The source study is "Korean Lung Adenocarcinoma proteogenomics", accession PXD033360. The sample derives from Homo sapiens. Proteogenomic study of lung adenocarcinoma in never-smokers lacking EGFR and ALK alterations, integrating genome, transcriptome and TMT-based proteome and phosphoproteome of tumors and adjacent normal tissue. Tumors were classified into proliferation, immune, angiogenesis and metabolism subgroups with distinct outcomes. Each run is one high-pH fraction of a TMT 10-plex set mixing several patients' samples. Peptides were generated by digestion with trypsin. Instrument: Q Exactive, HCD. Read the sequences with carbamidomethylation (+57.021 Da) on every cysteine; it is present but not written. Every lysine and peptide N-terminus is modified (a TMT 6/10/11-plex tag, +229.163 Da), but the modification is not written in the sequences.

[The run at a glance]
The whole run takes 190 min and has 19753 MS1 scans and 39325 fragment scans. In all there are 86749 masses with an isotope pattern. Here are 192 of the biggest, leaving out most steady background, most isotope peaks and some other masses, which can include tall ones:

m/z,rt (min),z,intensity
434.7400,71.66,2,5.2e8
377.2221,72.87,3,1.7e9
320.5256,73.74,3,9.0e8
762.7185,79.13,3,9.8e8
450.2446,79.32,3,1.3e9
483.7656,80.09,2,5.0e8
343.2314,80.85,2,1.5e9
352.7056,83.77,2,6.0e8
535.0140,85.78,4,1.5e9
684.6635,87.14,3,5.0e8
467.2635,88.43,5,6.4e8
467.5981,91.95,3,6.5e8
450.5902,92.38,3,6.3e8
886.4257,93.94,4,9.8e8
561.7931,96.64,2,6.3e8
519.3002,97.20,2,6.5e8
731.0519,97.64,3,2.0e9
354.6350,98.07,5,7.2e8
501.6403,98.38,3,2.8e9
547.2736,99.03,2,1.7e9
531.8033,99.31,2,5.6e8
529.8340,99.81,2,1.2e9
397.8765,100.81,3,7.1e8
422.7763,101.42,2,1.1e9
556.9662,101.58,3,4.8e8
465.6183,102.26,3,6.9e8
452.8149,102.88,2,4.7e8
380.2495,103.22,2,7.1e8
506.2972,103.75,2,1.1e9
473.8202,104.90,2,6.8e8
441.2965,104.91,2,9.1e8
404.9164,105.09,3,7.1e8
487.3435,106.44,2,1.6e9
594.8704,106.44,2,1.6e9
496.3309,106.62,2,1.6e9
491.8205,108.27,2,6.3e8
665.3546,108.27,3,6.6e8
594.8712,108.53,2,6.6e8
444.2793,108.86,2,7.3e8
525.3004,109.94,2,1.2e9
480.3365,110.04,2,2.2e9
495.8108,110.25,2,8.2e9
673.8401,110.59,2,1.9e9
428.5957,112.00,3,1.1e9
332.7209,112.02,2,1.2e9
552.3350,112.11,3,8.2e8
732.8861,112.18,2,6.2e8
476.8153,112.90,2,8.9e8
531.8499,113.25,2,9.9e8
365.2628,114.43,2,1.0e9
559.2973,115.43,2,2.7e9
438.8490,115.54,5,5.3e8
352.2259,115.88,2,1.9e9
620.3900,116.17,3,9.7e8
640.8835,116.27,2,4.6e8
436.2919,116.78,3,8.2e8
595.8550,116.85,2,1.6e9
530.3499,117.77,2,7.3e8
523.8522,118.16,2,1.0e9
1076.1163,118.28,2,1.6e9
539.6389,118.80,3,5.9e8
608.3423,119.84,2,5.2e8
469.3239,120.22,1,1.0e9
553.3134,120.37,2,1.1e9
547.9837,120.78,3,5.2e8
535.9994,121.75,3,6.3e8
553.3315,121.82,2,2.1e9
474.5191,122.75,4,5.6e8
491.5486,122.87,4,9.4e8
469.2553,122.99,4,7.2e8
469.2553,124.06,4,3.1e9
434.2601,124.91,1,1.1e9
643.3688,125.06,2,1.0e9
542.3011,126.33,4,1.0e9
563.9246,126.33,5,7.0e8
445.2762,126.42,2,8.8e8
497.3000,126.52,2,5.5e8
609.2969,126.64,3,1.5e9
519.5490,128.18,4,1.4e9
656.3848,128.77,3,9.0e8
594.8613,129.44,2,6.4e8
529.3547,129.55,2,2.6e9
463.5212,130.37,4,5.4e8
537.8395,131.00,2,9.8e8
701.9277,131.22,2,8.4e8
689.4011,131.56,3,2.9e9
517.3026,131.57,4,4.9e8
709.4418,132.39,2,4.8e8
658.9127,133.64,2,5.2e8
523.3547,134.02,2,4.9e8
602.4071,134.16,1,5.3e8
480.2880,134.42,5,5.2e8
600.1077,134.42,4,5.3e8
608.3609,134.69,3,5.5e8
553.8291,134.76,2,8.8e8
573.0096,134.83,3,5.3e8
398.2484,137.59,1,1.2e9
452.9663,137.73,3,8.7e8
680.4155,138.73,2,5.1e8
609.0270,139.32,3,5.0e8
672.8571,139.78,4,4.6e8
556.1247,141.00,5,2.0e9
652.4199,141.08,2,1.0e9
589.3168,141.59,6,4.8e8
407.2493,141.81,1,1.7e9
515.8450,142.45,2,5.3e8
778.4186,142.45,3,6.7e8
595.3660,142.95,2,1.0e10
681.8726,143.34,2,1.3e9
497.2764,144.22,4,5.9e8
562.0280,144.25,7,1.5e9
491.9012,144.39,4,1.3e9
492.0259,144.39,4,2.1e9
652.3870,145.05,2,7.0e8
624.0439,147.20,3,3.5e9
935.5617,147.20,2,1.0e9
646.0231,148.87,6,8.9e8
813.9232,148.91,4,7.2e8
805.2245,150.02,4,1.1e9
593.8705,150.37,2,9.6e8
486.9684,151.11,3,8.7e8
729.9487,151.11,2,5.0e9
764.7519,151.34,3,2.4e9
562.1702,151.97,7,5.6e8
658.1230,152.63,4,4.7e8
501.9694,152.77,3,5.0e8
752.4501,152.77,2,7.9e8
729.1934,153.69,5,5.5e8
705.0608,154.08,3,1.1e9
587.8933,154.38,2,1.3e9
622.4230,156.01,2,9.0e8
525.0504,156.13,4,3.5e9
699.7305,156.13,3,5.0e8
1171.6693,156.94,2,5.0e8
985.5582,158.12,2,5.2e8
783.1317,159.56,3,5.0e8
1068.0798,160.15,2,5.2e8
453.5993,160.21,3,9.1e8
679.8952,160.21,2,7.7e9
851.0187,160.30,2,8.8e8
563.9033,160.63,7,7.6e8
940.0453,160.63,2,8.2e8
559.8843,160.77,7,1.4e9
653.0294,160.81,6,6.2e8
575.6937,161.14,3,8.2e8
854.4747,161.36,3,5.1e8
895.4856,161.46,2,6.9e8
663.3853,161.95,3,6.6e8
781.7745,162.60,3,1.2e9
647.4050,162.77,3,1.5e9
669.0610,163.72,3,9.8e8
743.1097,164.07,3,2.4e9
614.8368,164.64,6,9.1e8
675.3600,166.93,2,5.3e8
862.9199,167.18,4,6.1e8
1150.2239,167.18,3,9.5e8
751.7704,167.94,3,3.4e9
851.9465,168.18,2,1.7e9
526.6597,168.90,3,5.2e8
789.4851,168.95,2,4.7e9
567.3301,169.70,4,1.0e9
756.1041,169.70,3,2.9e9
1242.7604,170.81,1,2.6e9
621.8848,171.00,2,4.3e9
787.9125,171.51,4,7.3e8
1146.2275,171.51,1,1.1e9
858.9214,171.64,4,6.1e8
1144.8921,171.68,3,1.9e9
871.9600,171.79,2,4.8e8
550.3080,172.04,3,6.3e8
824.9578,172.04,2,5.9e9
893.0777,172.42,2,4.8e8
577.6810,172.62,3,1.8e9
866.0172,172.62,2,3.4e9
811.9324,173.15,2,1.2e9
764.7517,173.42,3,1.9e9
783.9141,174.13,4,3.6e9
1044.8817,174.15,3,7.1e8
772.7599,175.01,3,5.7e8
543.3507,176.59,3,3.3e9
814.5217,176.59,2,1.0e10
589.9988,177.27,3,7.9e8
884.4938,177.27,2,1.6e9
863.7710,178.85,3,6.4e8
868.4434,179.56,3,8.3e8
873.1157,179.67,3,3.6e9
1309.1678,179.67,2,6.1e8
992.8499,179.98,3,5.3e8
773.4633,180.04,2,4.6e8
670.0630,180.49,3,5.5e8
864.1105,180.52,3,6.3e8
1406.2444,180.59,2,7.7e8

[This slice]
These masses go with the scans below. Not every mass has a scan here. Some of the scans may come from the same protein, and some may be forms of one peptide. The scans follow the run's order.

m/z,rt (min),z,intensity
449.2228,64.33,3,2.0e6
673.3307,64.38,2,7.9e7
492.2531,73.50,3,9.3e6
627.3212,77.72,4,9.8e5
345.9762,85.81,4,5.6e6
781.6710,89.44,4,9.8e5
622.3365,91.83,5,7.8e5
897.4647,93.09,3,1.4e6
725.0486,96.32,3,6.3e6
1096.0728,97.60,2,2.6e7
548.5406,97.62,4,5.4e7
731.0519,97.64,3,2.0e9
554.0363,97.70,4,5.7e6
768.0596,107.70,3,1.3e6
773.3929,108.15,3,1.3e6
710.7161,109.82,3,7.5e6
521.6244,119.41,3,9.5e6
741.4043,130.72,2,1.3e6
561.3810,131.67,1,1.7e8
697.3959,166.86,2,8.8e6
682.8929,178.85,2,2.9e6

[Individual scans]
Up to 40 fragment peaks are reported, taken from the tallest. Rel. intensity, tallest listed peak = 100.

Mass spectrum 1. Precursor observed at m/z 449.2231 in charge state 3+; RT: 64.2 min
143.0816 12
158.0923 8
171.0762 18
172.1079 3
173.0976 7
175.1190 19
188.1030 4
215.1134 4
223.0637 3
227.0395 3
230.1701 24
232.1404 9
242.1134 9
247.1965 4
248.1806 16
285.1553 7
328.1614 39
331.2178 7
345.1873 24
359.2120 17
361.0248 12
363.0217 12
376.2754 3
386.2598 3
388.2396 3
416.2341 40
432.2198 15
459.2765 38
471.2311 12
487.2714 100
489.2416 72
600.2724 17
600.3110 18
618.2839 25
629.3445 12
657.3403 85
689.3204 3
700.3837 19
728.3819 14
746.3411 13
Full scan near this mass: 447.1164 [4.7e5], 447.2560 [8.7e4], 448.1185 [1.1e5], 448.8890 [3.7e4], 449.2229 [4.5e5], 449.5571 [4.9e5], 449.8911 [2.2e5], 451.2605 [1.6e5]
Best match: EGAP(ox)GAEGSP(ox)GR
Confidence: highly likely, 90%
Protein: Collagen alpha-1(I) chain (COL1A1, P02452)
Labelled peaks:
- 143.08: P(ox)G-28 internal
- 158.09: y1-17
- 171.08: P(ox)G internal
- 173.10: y3(2+)
- 175.12: y1
- 215.11: y2-17
- 230.17: intact tag
- 232.14: y2
- 242.11: GAP(ox) internal
- 328.16: y3-17
- 331.22: a1
- 345.19: y3
- 359.21: b1
- 388.24: a2
- 416.23: b2
- 432.22: y4
- 459.28: a3
- 471.23: y5-18
- 487.27: b3
- 489.24: y5
- 600.27: y6-18
- 618.28: y6
- 629.34: a5
- 657.34: b5
- 689.32: y7
- 700.38: a6
- 728.38: b6
- 746.34: y8

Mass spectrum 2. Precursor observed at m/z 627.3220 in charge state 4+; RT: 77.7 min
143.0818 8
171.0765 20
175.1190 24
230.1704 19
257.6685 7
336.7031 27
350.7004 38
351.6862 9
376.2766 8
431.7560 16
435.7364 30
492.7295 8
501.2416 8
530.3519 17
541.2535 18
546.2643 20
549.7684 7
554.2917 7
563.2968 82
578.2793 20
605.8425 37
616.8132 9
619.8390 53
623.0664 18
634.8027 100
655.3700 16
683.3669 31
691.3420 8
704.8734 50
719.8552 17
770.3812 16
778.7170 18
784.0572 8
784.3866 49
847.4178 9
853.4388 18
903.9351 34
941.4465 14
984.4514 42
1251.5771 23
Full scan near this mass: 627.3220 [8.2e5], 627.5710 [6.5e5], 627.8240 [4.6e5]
Best match: GARGEP(ox)GPTGLP(ox)GPP(ox)GERGGP(ox)GSR
Confidence: more likely than not, 75%
Protein: Collagen alpha-1(I) chain (COL1A1, P02452), if the peptide is right
Labelled peaks:
- 143.08: P(ox)G-28 internal
- 171.08: P(ox)G internal
- 175.12: y1
- 230.17: intact tag
- 257.67: b3(2+)
- 350.70: b5(2+)
- 351.69: y7(2+)
- 435.74: b7(2+)
- 492.73: y10-17(2+)
- 501.24: y10(2+)
- 541.25: y11-17(2+)
- 546.26: y6
- 549.77: y11(2+)
- 554.29: b10-18(2+)
- 563.30: b10(2+)
- 578.28: y12(2+)
- 619.84: b11(2+)
- 623.07: prec-17(4+)
- 634.80: y13(2+)
- 683.37: b5-17
- 691.34: y14(2+)
- 704.87: b13(2+)
- 719.86: y15(2+)
- 770.38: y16(2+)
- 847.42: y18(2+)
- 853.44: b7-17
- 903.94: y19(2+)
- 984.45: y10-17
- 1251.58: y13-17

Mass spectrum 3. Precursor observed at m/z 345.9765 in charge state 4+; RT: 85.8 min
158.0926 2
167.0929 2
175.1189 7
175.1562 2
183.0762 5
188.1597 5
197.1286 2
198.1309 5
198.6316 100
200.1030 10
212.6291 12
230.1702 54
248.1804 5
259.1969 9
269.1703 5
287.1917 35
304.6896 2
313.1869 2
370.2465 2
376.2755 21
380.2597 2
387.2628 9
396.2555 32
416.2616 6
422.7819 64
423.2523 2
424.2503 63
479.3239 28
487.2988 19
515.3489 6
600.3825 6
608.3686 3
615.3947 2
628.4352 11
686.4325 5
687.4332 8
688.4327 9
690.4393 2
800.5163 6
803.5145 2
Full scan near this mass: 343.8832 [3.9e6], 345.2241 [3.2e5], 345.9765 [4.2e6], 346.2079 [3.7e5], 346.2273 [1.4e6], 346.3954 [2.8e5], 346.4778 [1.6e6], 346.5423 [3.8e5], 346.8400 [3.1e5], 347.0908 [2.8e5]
Best match: GHLAQLRK
Confidence: almost certain, 99%
Protein: Actin filament-associated protein 1-like 2 (AFAP1L2, Q8N4X5)
Labelled peaks:
- 200.10: AQ internal
- 212.63: b2(2+)
- 230.17: intact tag
- 259.20: a1
- 269.17: b3(2+)
- 287.19: b1
- 304.69: b4(2+)
- 313.19: LAQ internal
- 376.28: y1
- 387.26: y4(2+)
- 396.26: a2
- 422.78: y5(2+)
- 424.25: b2
- 479.32: y6(2+)
- 515.35: y2-17
- 608.37: b4
- 628.44: y3-17

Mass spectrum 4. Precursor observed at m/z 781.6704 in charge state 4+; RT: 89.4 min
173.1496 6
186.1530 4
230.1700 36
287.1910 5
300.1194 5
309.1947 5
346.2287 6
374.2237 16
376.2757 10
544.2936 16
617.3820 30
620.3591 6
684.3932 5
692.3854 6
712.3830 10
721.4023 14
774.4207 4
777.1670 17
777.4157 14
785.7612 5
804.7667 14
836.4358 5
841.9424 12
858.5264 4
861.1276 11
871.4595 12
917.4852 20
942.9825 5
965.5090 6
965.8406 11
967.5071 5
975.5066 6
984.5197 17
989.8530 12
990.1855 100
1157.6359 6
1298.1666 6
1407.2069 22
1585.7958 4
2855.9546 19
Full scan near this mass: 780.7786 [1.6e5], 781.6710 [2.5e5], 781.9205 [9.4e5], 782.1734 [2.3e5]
Best match: GSP(ox)GPAGP(ox)KGSP(ox)GEAGRP(ox)GEAGLP(ox)GAK
Confidence: more likely than not, 70%
Protein: Collagen alpha-1(I) chain (COL1A1, P02452), if the peptide is right
Labelled peaks:
- 230.17: intact tag
- 287.19: b1
- 300.12: P(ox)GE internal
- 309.19: y4(2+)
- 346.23: a2
- 374.22: b2
- 376.28: y1
- 544.29: b4
- 617.38: y4
- 620.36: b9(2+)
- 692.39: b11(2+)
- 712.38: b6
- 721.40: y13(2+)
- 777.17: prec-18(4+)
- 777.42: b13(2+)
- 785.76: y20(3+)
- 804.77: y21(3+)
- 836.44: b23(3+)
- 841.94: b14(2+)
- 858.53: y7
- 917.49: y25(3+)
- 942.98: y18(2+)
- 975.51: b17-17(2+)
- 1157.64: y10

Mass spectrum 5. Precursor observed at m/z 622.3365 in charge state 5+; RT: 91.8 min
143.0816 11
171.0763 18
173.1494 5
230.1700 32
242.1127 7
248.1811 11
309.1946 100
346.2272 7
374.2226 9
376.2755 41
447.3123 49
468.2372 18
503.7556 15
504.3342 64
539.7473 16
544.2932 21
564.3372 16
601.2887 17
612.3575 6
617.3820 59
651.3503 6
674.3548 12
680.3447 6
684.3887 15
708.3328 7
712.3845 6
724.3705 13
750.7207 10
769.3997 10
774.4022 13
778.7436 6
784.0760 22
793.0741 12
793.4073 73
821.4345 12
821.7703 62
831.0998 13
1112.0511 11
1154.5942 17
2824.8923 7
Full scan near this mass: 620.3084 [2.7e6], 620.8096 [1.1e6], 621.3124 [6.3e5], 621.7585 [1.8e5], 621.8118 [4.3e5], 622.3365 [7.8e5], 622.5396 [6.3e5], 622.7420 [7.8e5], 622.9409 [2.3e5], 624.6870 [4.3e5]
Best match: GSP(ox)GPAGPKGSP(ox)GEAGRP(ox)GEAGLP(ox)GAK
Confidence: more likely than not, 75%
Protein: Collagen alpha-1(I) chain (COL1A1, P02452), if the peptide is right
Labelled peaks:
- 143.08: P(ox)G-28 internal
- 171.08: P(ox)G internal
- 230.17: intact tag
- 242.11: P(ox)GA internal
- 309.19: y4(2+)
- 346.23: a2
- 374.22: b2
- 376.28: y1
- 447.31: y2
- 504.33: y3
- 544.29: b4
- 612.36: b9(2+)
- 617.38: y4
- 684.39: b11(2+)
- 712.38: b6
- 750.72: b20(3+)
- 769.40: b7
- 774.40: b21(3+)
- 793.41: b22(3+)
- 831.10: b23(3+)

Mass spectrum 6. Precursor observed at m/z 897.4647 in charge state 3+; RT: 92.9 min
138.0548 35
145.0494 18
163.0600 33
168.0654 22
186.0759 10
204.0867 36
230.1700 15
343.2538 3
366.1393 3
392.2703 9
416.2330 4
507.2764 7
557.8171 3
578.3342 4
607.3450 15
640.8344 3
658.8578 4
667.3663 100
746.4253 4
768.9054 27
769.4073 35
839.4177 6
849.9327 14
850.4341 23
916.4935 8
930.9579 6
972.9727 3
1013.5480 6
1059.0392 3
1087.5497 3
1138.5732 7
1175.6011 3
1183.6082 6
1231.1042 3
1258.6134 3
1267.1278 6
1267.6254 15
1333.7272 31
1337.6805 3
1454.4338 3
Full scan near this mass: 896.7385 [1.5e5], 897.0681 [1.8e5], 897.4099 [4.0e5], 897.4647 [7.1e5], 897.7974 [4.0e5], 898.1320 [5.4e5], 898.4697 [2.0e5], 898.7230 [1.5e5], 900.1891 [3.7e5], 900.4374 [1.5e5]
Best match: GETGPAGRP(ox)GEVGPP(ox)GPP(ox)GP(ox)AGEK
Confidence: less likely, 35%
Protein: Collagen alpha-1(I) chain (COL1A1, P02452), if the peptide is right
Labelled peaks:
- 230.17: intact tag
- 416.23: b2
- 507.28: y8(2+)
- 640.83: y11(2+)
- 746.43: y5
- 839.42: b16(2+)
- 916.49: y7
- 972.97: b19(2+)
- 1013.55: y8
- 1059.04: y20(2+)
- 1087.55: y21(2+)
- 1183.61: y10
- 1337.68: y12

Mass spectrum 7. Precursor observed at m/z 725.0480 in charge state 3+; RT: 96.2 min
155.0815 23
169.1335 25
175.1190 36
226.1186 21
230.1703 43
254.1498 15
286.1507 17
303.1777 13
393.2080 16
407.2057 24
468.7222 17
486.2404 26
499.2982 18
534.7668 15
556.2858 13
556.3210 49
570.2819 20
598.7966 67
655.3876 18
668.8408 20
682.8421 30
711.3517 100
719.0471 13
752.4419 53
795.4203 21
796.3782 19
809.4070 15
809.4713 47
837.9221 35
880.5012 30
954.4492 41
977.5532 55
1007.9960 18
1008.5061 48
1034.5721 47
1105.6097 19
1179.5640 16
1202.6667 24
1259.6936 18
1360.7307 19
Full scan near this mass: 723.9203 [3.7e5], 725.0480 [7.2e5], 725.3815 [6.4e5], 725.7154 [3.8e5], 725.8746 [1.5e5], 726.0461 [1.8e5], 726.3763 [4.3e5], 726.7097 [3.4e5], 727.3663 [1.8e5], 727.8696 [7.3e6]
Best match: SGD(-h2o)RGETGPAGPAGPVGPVGAR
Confidence: about even, 40%
Runners-up: S(-h2o)GDRGETGPAGPAGPVGPVGAR - less likely, 30%; SGDRGE(-h2o)TGPAGPAGPVGPVGAR - less likely, 15%
Protein: Collagen alpha-1(I) chain (COL1A1, P02452)
Labelled peaks for the leading candidate:
- 155.08: GP internal
- 175.12: y1
- 226.12: GPA internal
- 230.17: intact tag
- 254.15: GPV internal
- 286.15: y3-17
- 303.18: y3
- 407.21: b6(2+)
- 486.24: b8(2+)
- 499.30: y5
- 534.77: b9(2+)
- 556.32: y6
- 570.28: b10(2+)
- 598.80: b11(2+)
- 655.39: y7
- 682.84: b13(2+)
- 711.35: b14(2+)
- 719.05: prec-18(3+)
- 752.44: y8
- 796.38: b6-17
- 809.41: b16(2+)
- 837.92: b17(2+)
- 880.50: y10
- 954.45: b8-17
- 977.55: y11
- 1034.57: y12
- 1105.61: y13
- 1179.56: b11-17
- 1202.67: y14
- 1259.69: y15
- 1360.73: y16

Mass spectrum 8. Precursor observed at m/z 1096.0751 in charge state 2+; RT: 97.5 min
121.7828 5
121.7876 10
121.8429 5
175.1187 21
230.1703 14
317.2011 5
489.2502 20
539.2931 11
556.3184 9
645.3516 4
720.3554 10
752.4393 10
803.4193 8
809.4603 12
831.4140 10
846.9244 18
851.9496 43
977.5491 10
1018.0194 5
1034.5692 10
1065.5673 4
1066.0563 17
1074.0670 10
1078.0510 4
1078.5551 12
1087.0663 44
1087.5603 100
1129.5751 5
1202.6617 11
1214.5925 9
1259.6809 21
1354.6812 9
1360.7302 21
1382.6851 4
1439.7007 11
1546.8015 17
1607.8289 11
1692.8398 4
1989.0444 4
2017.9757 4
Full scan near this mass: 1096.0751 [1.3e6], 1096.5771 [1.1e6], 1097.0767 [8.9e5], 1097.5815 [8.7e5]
Best match: SGDRGETGPAGPAGPVGPVGAR
Confidence: almost certain, 99%
Protein: Collagen alpha-1(I) chain (COL1A1, P02452)
Labelled peaks:
- 175.12: y1
- 230.17: intact tag
- 317.20: b1
- 489.25: b3
- 539.29: y6-17
- 556.32: y6
- 645.35: b4
- 720.36: b14(2+)
- 752.44: y8
- 803.42: a6
- 809.46: y9
- 831.41: b6
- 846.92: b17(2+)
- 851.95: y19(2+)
- 977.55: y11
- 1034.57: y12
- 1087.07: prec-18(2+)
- 1087.56: prec-17(2+)
- 1202.66: y14
- 1214.59: b11
- 1259.68: y15
- 1354.68: a13
- 1360.73: y16
- 1382.69: b13
- 1439.70: b14
- 1546.80: y18
- 1692.84: b17

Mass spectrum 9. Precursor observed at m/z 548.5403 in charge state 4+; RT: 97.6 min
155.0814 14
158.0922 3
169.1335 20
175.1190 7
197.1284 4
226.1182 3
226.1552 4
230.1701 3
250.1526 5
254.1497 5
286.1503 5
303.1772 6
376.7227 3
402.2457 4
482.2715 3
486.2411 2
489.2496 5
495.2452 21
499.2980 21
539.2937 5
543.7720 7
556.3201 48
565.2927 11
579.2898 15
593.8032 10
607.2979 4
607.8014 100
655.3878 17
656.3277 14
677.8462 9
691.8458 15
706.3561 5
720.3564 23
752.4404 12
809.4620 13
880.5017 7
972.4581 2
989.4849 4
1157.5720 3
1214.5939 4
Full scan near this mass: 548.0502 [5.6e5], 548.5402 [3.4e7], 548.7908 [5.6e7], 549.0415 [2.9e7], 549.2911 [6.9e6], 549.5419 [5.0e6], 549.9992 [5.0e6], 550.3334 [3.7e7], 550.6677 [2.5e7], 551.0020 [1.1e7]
The same neutral mass as scan 8, at another charge and at about the same time. The peaks in common include that scan's b3, b11, b14(2+), y1, y6, y8 and y9.
Best match: SGDRGETGPAGPAGPVGPVGAR
Confidence: almost certain, 99%
Protein: Collagen alpha-1(I) chain (COL1A1, P02452)
Labelled peaks:
- 155.08: GP internal
- 158.09: y1-17
- 169.13: PV-28 internal
- 175.12: y1
- 197.13: PV internal
- 226.12: GPA internal
- 230.17: intact tag
- 250.15: y5(2+)
- 254.15: GPV internal
- 286.15: y3-17
- 303.18: y3
- 376.72: y8(2+)
- 402.25: y4
- 482.27: y5-17
- 486.24: b8-18(2+)
- 489.25: b3
- 495.25: b8(2+)
- 499.30: y5
- 539.29: y6-17
- 543.77: b9(2+)
- 556.32: y6
- 579.29: b10(2+)
- 607.80: b11(2+)
- 655.39: y7
- 656.33: b12(2+)
- 691.85: b13(2+)
- 720.36: b14(2+)
- 752.44: y8
- 809.46: y9
- 880.50: y10
- 972.46: b8-17
- 989.48: b8
- 1157.57: b10
- 1214.59: b11

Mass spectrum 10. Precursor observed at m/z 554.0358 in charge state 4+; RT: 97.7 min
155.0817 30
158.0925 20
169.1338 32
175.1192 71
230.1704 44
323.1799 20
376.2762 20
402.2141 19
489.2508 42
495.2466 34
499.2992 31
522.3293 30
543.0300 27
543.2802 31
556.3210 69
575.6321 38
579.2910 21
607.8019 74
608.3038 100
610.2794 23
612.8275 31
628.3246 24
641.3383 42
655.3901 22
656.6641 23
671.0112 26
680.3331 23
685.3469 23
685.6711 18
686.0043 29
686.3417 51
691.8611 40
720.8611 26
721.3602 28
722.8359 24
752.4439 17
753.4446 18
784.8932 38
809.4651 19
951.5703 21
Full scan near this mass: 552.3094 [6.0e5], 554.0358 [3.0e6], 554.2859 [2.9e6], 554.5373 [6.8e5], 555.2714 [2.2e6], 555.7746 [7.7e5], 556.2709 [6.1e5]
Best match: unknown

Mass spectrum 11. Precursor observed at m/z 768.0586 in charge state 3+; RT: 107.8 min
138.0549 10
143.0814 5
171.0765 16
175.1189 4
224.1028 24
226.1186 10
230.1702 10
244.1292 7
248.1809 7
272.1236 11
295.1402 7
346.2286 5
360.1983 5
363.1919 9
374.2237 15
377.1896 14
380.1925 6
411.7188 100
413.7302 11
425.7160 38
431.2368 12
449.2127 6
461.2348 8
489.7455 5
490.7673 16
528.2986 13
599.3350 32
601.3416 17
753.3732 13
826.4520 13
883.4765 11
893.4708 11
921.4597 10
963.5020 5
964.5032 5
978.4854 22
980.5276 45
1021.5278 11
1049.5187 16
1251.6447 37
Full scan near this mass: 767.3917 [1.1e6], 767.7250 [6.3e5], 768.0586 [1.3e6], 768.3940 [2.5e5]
Best match: GSPGADGPAGAPGTPGPQGIAGQR
Confidence: highly likely, 90%
Protein: Collagen alpha-1(I) chain (COL1A1, P02452)
Labelled peaks:
- 175.12: y1
- 226.12: PQ internal
- 230.17: intact tag
- 346.23: a2
- 360.20: y3
- 374.22: b2
- 380.19: PGPQ internal
- 413.73: y8(2+)
- 431.24: y4
- 490.77: y10(2+)
- 528.30: b4
- 599.34: b5
- 601.34: y6
- 753.37: b7-18
- 826.45: y8
- 883.48: y9
- 921.46: b9-18
- 963.50: y10-17
- 964.50: y10-17+i
- 978.49: b10-18
- 980.53: y10
- 1049.52: b11-18

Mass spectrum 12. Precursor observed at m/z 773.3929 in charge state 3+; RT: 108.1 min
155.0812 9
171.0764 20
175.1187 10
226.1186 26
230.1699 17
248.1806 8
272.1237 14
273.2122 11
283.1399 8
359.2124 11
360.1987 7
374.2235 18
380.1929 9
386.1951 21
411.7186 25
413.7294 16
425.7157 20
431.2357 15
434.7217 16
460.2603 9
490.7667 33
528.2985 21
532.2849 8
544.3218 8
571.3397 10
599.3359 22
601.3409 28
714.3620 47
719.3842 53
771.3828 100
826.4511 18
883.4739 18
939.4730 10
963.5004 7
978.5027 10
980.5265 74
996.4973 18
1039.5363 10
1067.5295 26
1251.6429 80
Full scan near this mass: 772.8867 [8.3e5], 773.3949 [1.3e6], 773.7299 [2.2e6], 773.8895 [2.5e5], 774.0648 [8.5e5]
Against scan 11, the neutral mass is about 16.00 Da heavier. Shared peaks include scan 11's y3, y4, y6, y8, y8(2+), y9, y10 and y10(2+).
Best match: GSPGADGPAGAP(ox)GTPGPQGIAGQR
Confidence: more likely than not, 70%
Protein: Collagen alpha-1(I) chain (COL1A1, P02452), if the peptide is right
Labelled peaks:
- 155.08: PG internal
- 171.08: P(ox)G internal
- 175.12: y1
- 226.12: PQ internal
- 230.17: intact tag
- 272.12: P(ox)GT internal
- 283.14: GPQ internal
- 360.20: y3
- 374.22: b2
- 380.19: PGPQ internal
- 413.73: y8(2+)
- 431.24: y4
- 490.77: y10(2+)
- 528.30: b4
- 532.28: y11-18(2+)
- 544.32: y5
- 571.34: a5
- 599.34: b5
- 601.34: y6
- 714.36: b6
- 771.38: b7
- 826.45: y8
- 883.47: y9
- 939.47: b9
- 963.50: y10-17
- 980.53: y10
- 996.50: b10
- 1039.54: a11
- 1067.53: b11
- 1251.64: y13

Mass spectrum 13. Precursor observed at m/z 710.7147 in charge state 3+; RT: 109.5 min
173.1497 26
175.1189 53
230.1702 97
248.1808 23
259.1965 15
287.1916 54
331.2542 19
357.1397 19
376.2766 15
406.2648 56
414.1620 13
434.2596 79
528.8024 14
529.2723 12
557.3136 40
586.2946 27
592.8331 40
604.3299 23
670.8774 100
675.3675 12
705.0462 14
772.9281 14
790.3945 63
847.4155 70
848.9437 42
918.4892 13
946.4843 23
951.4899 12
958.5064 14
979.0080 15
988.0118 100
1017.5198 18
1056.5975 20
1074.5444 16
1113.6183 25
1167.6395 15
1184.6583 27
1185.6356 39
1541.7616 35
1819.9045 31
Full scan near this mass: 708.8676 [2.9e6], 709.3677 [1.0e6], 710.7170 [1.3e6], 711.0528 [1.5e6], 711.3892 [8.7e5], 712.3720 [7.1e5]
Best match: GFP(ox)GADGVAGP(ox)KGPAGER
Confidence: more likely than not, 75%
Protein: Collagen alpha-1(I) chain (COL1A1, P02452), if the peptide is right
Labelled peaks:
- 175.12: y1
- 230.17: intact tag
- 259.20: a1
- 287.19: b1
- 357.14: P(ox)GAD internal
- 406.26: a2
- 414.16: P(ox)GADG internal
- 434.26: b2
- 528.80: y8(2+)
- 529.27: y5
- 557.31: y9(2+)
- 586.29: y6
- 592.83: y10(2+)
- 604.33: b4
- 670.88: y12(2+)
- 675.37: b5
- 705.05: prec-17(3+)
- 772.93: b12(2+)
- 790.39: b6
- 847.42: b7
- 848.94: y16(2+)
- 918.49: a8
- 946.48: b8
- 1017.52: b9
- 1056.60: y8
- 1074.54: b10
- 1113.62: y9
- 1167.64: y10-17
- 1184.66: y10

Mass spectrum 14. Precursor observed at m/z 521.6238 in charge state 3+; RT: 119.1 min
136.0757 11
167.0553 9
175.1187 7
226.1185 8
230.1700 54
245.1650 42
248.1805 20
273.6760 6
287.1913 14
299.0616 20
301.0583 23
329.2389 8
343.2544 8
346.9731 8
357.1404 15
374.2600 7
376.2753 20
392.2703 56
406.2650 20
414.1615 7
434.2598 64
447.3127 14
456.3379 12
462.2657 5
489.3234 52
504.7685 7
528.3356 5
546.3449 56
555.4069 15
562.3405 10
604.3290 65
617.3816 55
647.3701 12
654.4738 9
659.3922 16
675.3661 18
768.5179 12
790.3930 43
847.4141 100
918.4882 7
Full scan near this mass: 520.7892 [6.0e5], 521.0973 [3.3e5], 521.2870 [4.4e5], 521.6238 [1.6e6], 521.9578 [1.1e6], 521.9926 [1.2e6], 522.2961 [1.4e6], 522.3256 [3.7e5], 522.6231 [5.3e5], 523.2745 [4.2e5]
Best match: GFP(ox)GADGVAGP(ox)K
Confidence: more likely than not, 75%
Protein: Collagen alpha-1(I) chain (COL1A1, P02452), if the peptide is right
Labelled peaks:
- 230.17: intact tag
- 245.17: y2(2+)
- 273.68: y3(2+)
- 287.19: b1
- 357.14: P(ox)GAD internal
- 376.28: y1
- 406.27: a2
- 414.16: P(ox)GADG internal
- 434.26: b2
- 489.32: y2
- 528.34: y3-18
- 546.34: y3
- 604.33: b4
- 617.38: y4
- 647.37: a5
- 675.37: b5
- 790.39: b6
- 847.41: b7

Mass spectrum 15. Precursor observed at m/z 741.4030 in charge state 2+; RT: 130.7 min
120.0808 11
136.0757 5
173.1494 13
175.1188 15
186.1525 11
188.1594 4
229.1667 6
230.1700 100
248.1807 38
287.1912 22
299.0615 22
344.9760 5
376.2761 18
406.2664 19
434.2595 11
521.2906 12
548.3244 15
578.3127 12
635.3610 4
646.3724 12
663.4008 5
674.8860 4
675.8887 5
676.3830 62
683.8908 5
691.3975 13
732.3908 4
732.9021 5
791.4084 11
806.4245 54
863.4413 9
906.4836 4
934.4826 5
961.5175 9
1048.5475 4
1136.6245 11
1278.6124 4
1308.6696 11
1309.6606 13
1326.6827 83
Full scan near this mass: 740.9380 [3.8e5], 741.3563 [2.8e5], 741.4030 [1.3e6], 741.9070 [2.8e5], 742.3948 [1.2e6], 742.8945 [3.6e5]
Best match: GFSGLDGAKGD
Confidence: almost certain, 99%
Protein: Collagen alpha-1(I) chain (COL1A1, P02452)
Labelled peaks:
- 120.08: imm(F)
- 230.17: intact tag
- 287.19: b1
- 406.27: a2
- 434.26: b2
- 521.29: b3
- 548.32: y3
- 578.31: b4
- 646.37: b9(2+)
- 663.40: a5
- 674.89: b10(2+)
- 676.38: y5
- 691.40: b5
- 732.39: prec-18(2+)
- 791.41: y6
- 806.42: b6
- 863.44: b7
- 906.48: a8
- 934.48: b8
- 961.52: y8
- 1048.55: y9

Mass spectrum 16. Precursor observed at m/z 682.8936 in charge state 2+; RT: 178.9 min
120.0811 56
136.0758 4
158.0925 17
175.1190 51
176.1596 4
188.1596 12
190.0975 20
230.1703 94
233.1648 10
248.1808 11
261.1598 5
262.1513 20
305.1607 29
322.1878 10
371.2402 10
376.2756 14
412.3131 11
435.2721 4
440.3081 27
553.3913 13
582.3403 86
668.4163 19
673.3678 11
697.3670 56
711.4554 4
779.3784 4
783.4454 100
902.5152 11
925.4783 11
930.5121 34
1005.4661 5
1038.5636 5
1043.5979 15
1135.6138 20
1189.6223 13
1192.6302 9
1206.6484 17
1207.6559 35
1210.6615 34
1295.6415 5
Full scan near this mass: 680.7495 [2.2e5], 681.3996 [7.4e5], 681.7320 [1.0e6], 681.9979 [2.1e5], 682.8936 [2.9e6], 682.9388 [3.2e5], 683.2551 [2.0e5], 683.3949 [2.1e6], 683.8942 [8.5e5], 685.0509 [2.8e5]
Best match: PLLDDFLFR
Confidence: almost certain, 99%
Protein: Ubiquitin carboxyl-terminal hydrolase 24 (USP24, Q9UPU5)
Labelled peaks:
- 120.08: imm(F)
- 158.09: y1-17
- 175.12: y1
- 230.17: intact tag
- 233.16: FL-28 internal
- 261.16: FL internal
- 305.16: y2-17
- 322.19: y2
- 412.31: a2
- 435.27: y3
- 440.31: b2
- 553.39: b3
- 582.34: y4
- 668.42: b4
- 697.37: y5
- 783.45: b5
- 902.52: a6
- 925.48: y7
- 930.51: b6
- 1038.56: y8
- 1043.60: b7

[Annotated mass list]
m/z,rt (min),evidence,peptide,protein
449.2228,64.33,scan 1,EGAP(ox)GAEGSP(ox)GR,COL1A1
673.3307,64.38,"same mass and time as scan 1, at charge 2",EGAP(ox)GAEGSP(ox)GR,COL1A1
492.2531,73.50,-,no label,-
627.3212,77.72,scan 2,GARGEP(ox)GPTGLP(ox)GPP(ox)GERGGP(ox)GSR (uncertain),"COL1A1, if the peptide is right"
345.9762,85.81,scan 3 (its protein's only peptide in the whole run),GHLAQLRK,AFAP1L2 (rests on one peptide)
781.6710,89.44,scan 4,GSP(ox)GPAGP(ox)KGSP(ox)GEAGRP(ox)GEAGLP(ox)GAK (uncertain),"COL1A1, if the peptide is right"
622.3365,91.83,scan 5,GSP(ox)GPAGPKGSP(ox)GEAGRP(ox)GEAGLP(ox)GAK (uncertain),"COL1A1, if the peptide is right"
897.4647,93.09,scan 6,GETGPAGRP(ox)GEVGPP(ox)GPP(ox)GP(ox)AGEK (only a guess),"COL1A1, if the peptide is right"
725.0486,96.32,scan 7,SGD(-h2o)RGETGPAGPAGPVGPVGAR (site uncertain),COL1A1
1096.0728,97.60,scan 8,SGDRGETGPAGPAGPVGPVGAR,COL1A1
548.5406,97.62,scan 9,SGDRGETGPAGPAGPVGPVGAR,COL1A1
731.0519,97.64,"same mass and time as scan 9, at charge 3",SGDRGETGPAGPAGPVGPVGAR,COL1A1
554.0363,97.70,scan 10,no label,-
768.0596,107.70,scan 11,GSPGADGPAGAPGTPGPQGIAGQR,COL1A1
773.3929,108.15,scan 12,GSPGADGPAGAP(ox)GTPGPQGIAGQR (uncertain),"COL1A1, if the peptide is right"
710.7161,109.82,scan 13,GFP(ox)GADGVAGP(ox)KGPAGER (uncertain),"COL1A1, if the peptide is right"
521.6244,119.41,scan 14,GFP(ox)GADGVAGP(ox)K (uncertain),"COL1A1, if the peptide is right"
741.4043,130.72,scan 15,GFSGLDGAKGD,COL1A1
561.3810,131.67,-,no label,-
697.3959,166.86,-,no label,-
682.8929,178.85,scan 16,PLLDDFLFR,USP24

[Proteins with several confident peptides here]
- Scans 1, 7, 8, 9, 11 and 15: 4 peptides of Collagen alpha-1(I) chain (COL1A1, P02452). These scans cover residues 269-279, 935-958, 1015-1026 and 1063-1084 of its 1464 residues. Scans 2, 4, 5, 6, 12, 13 and 14 may belong here too.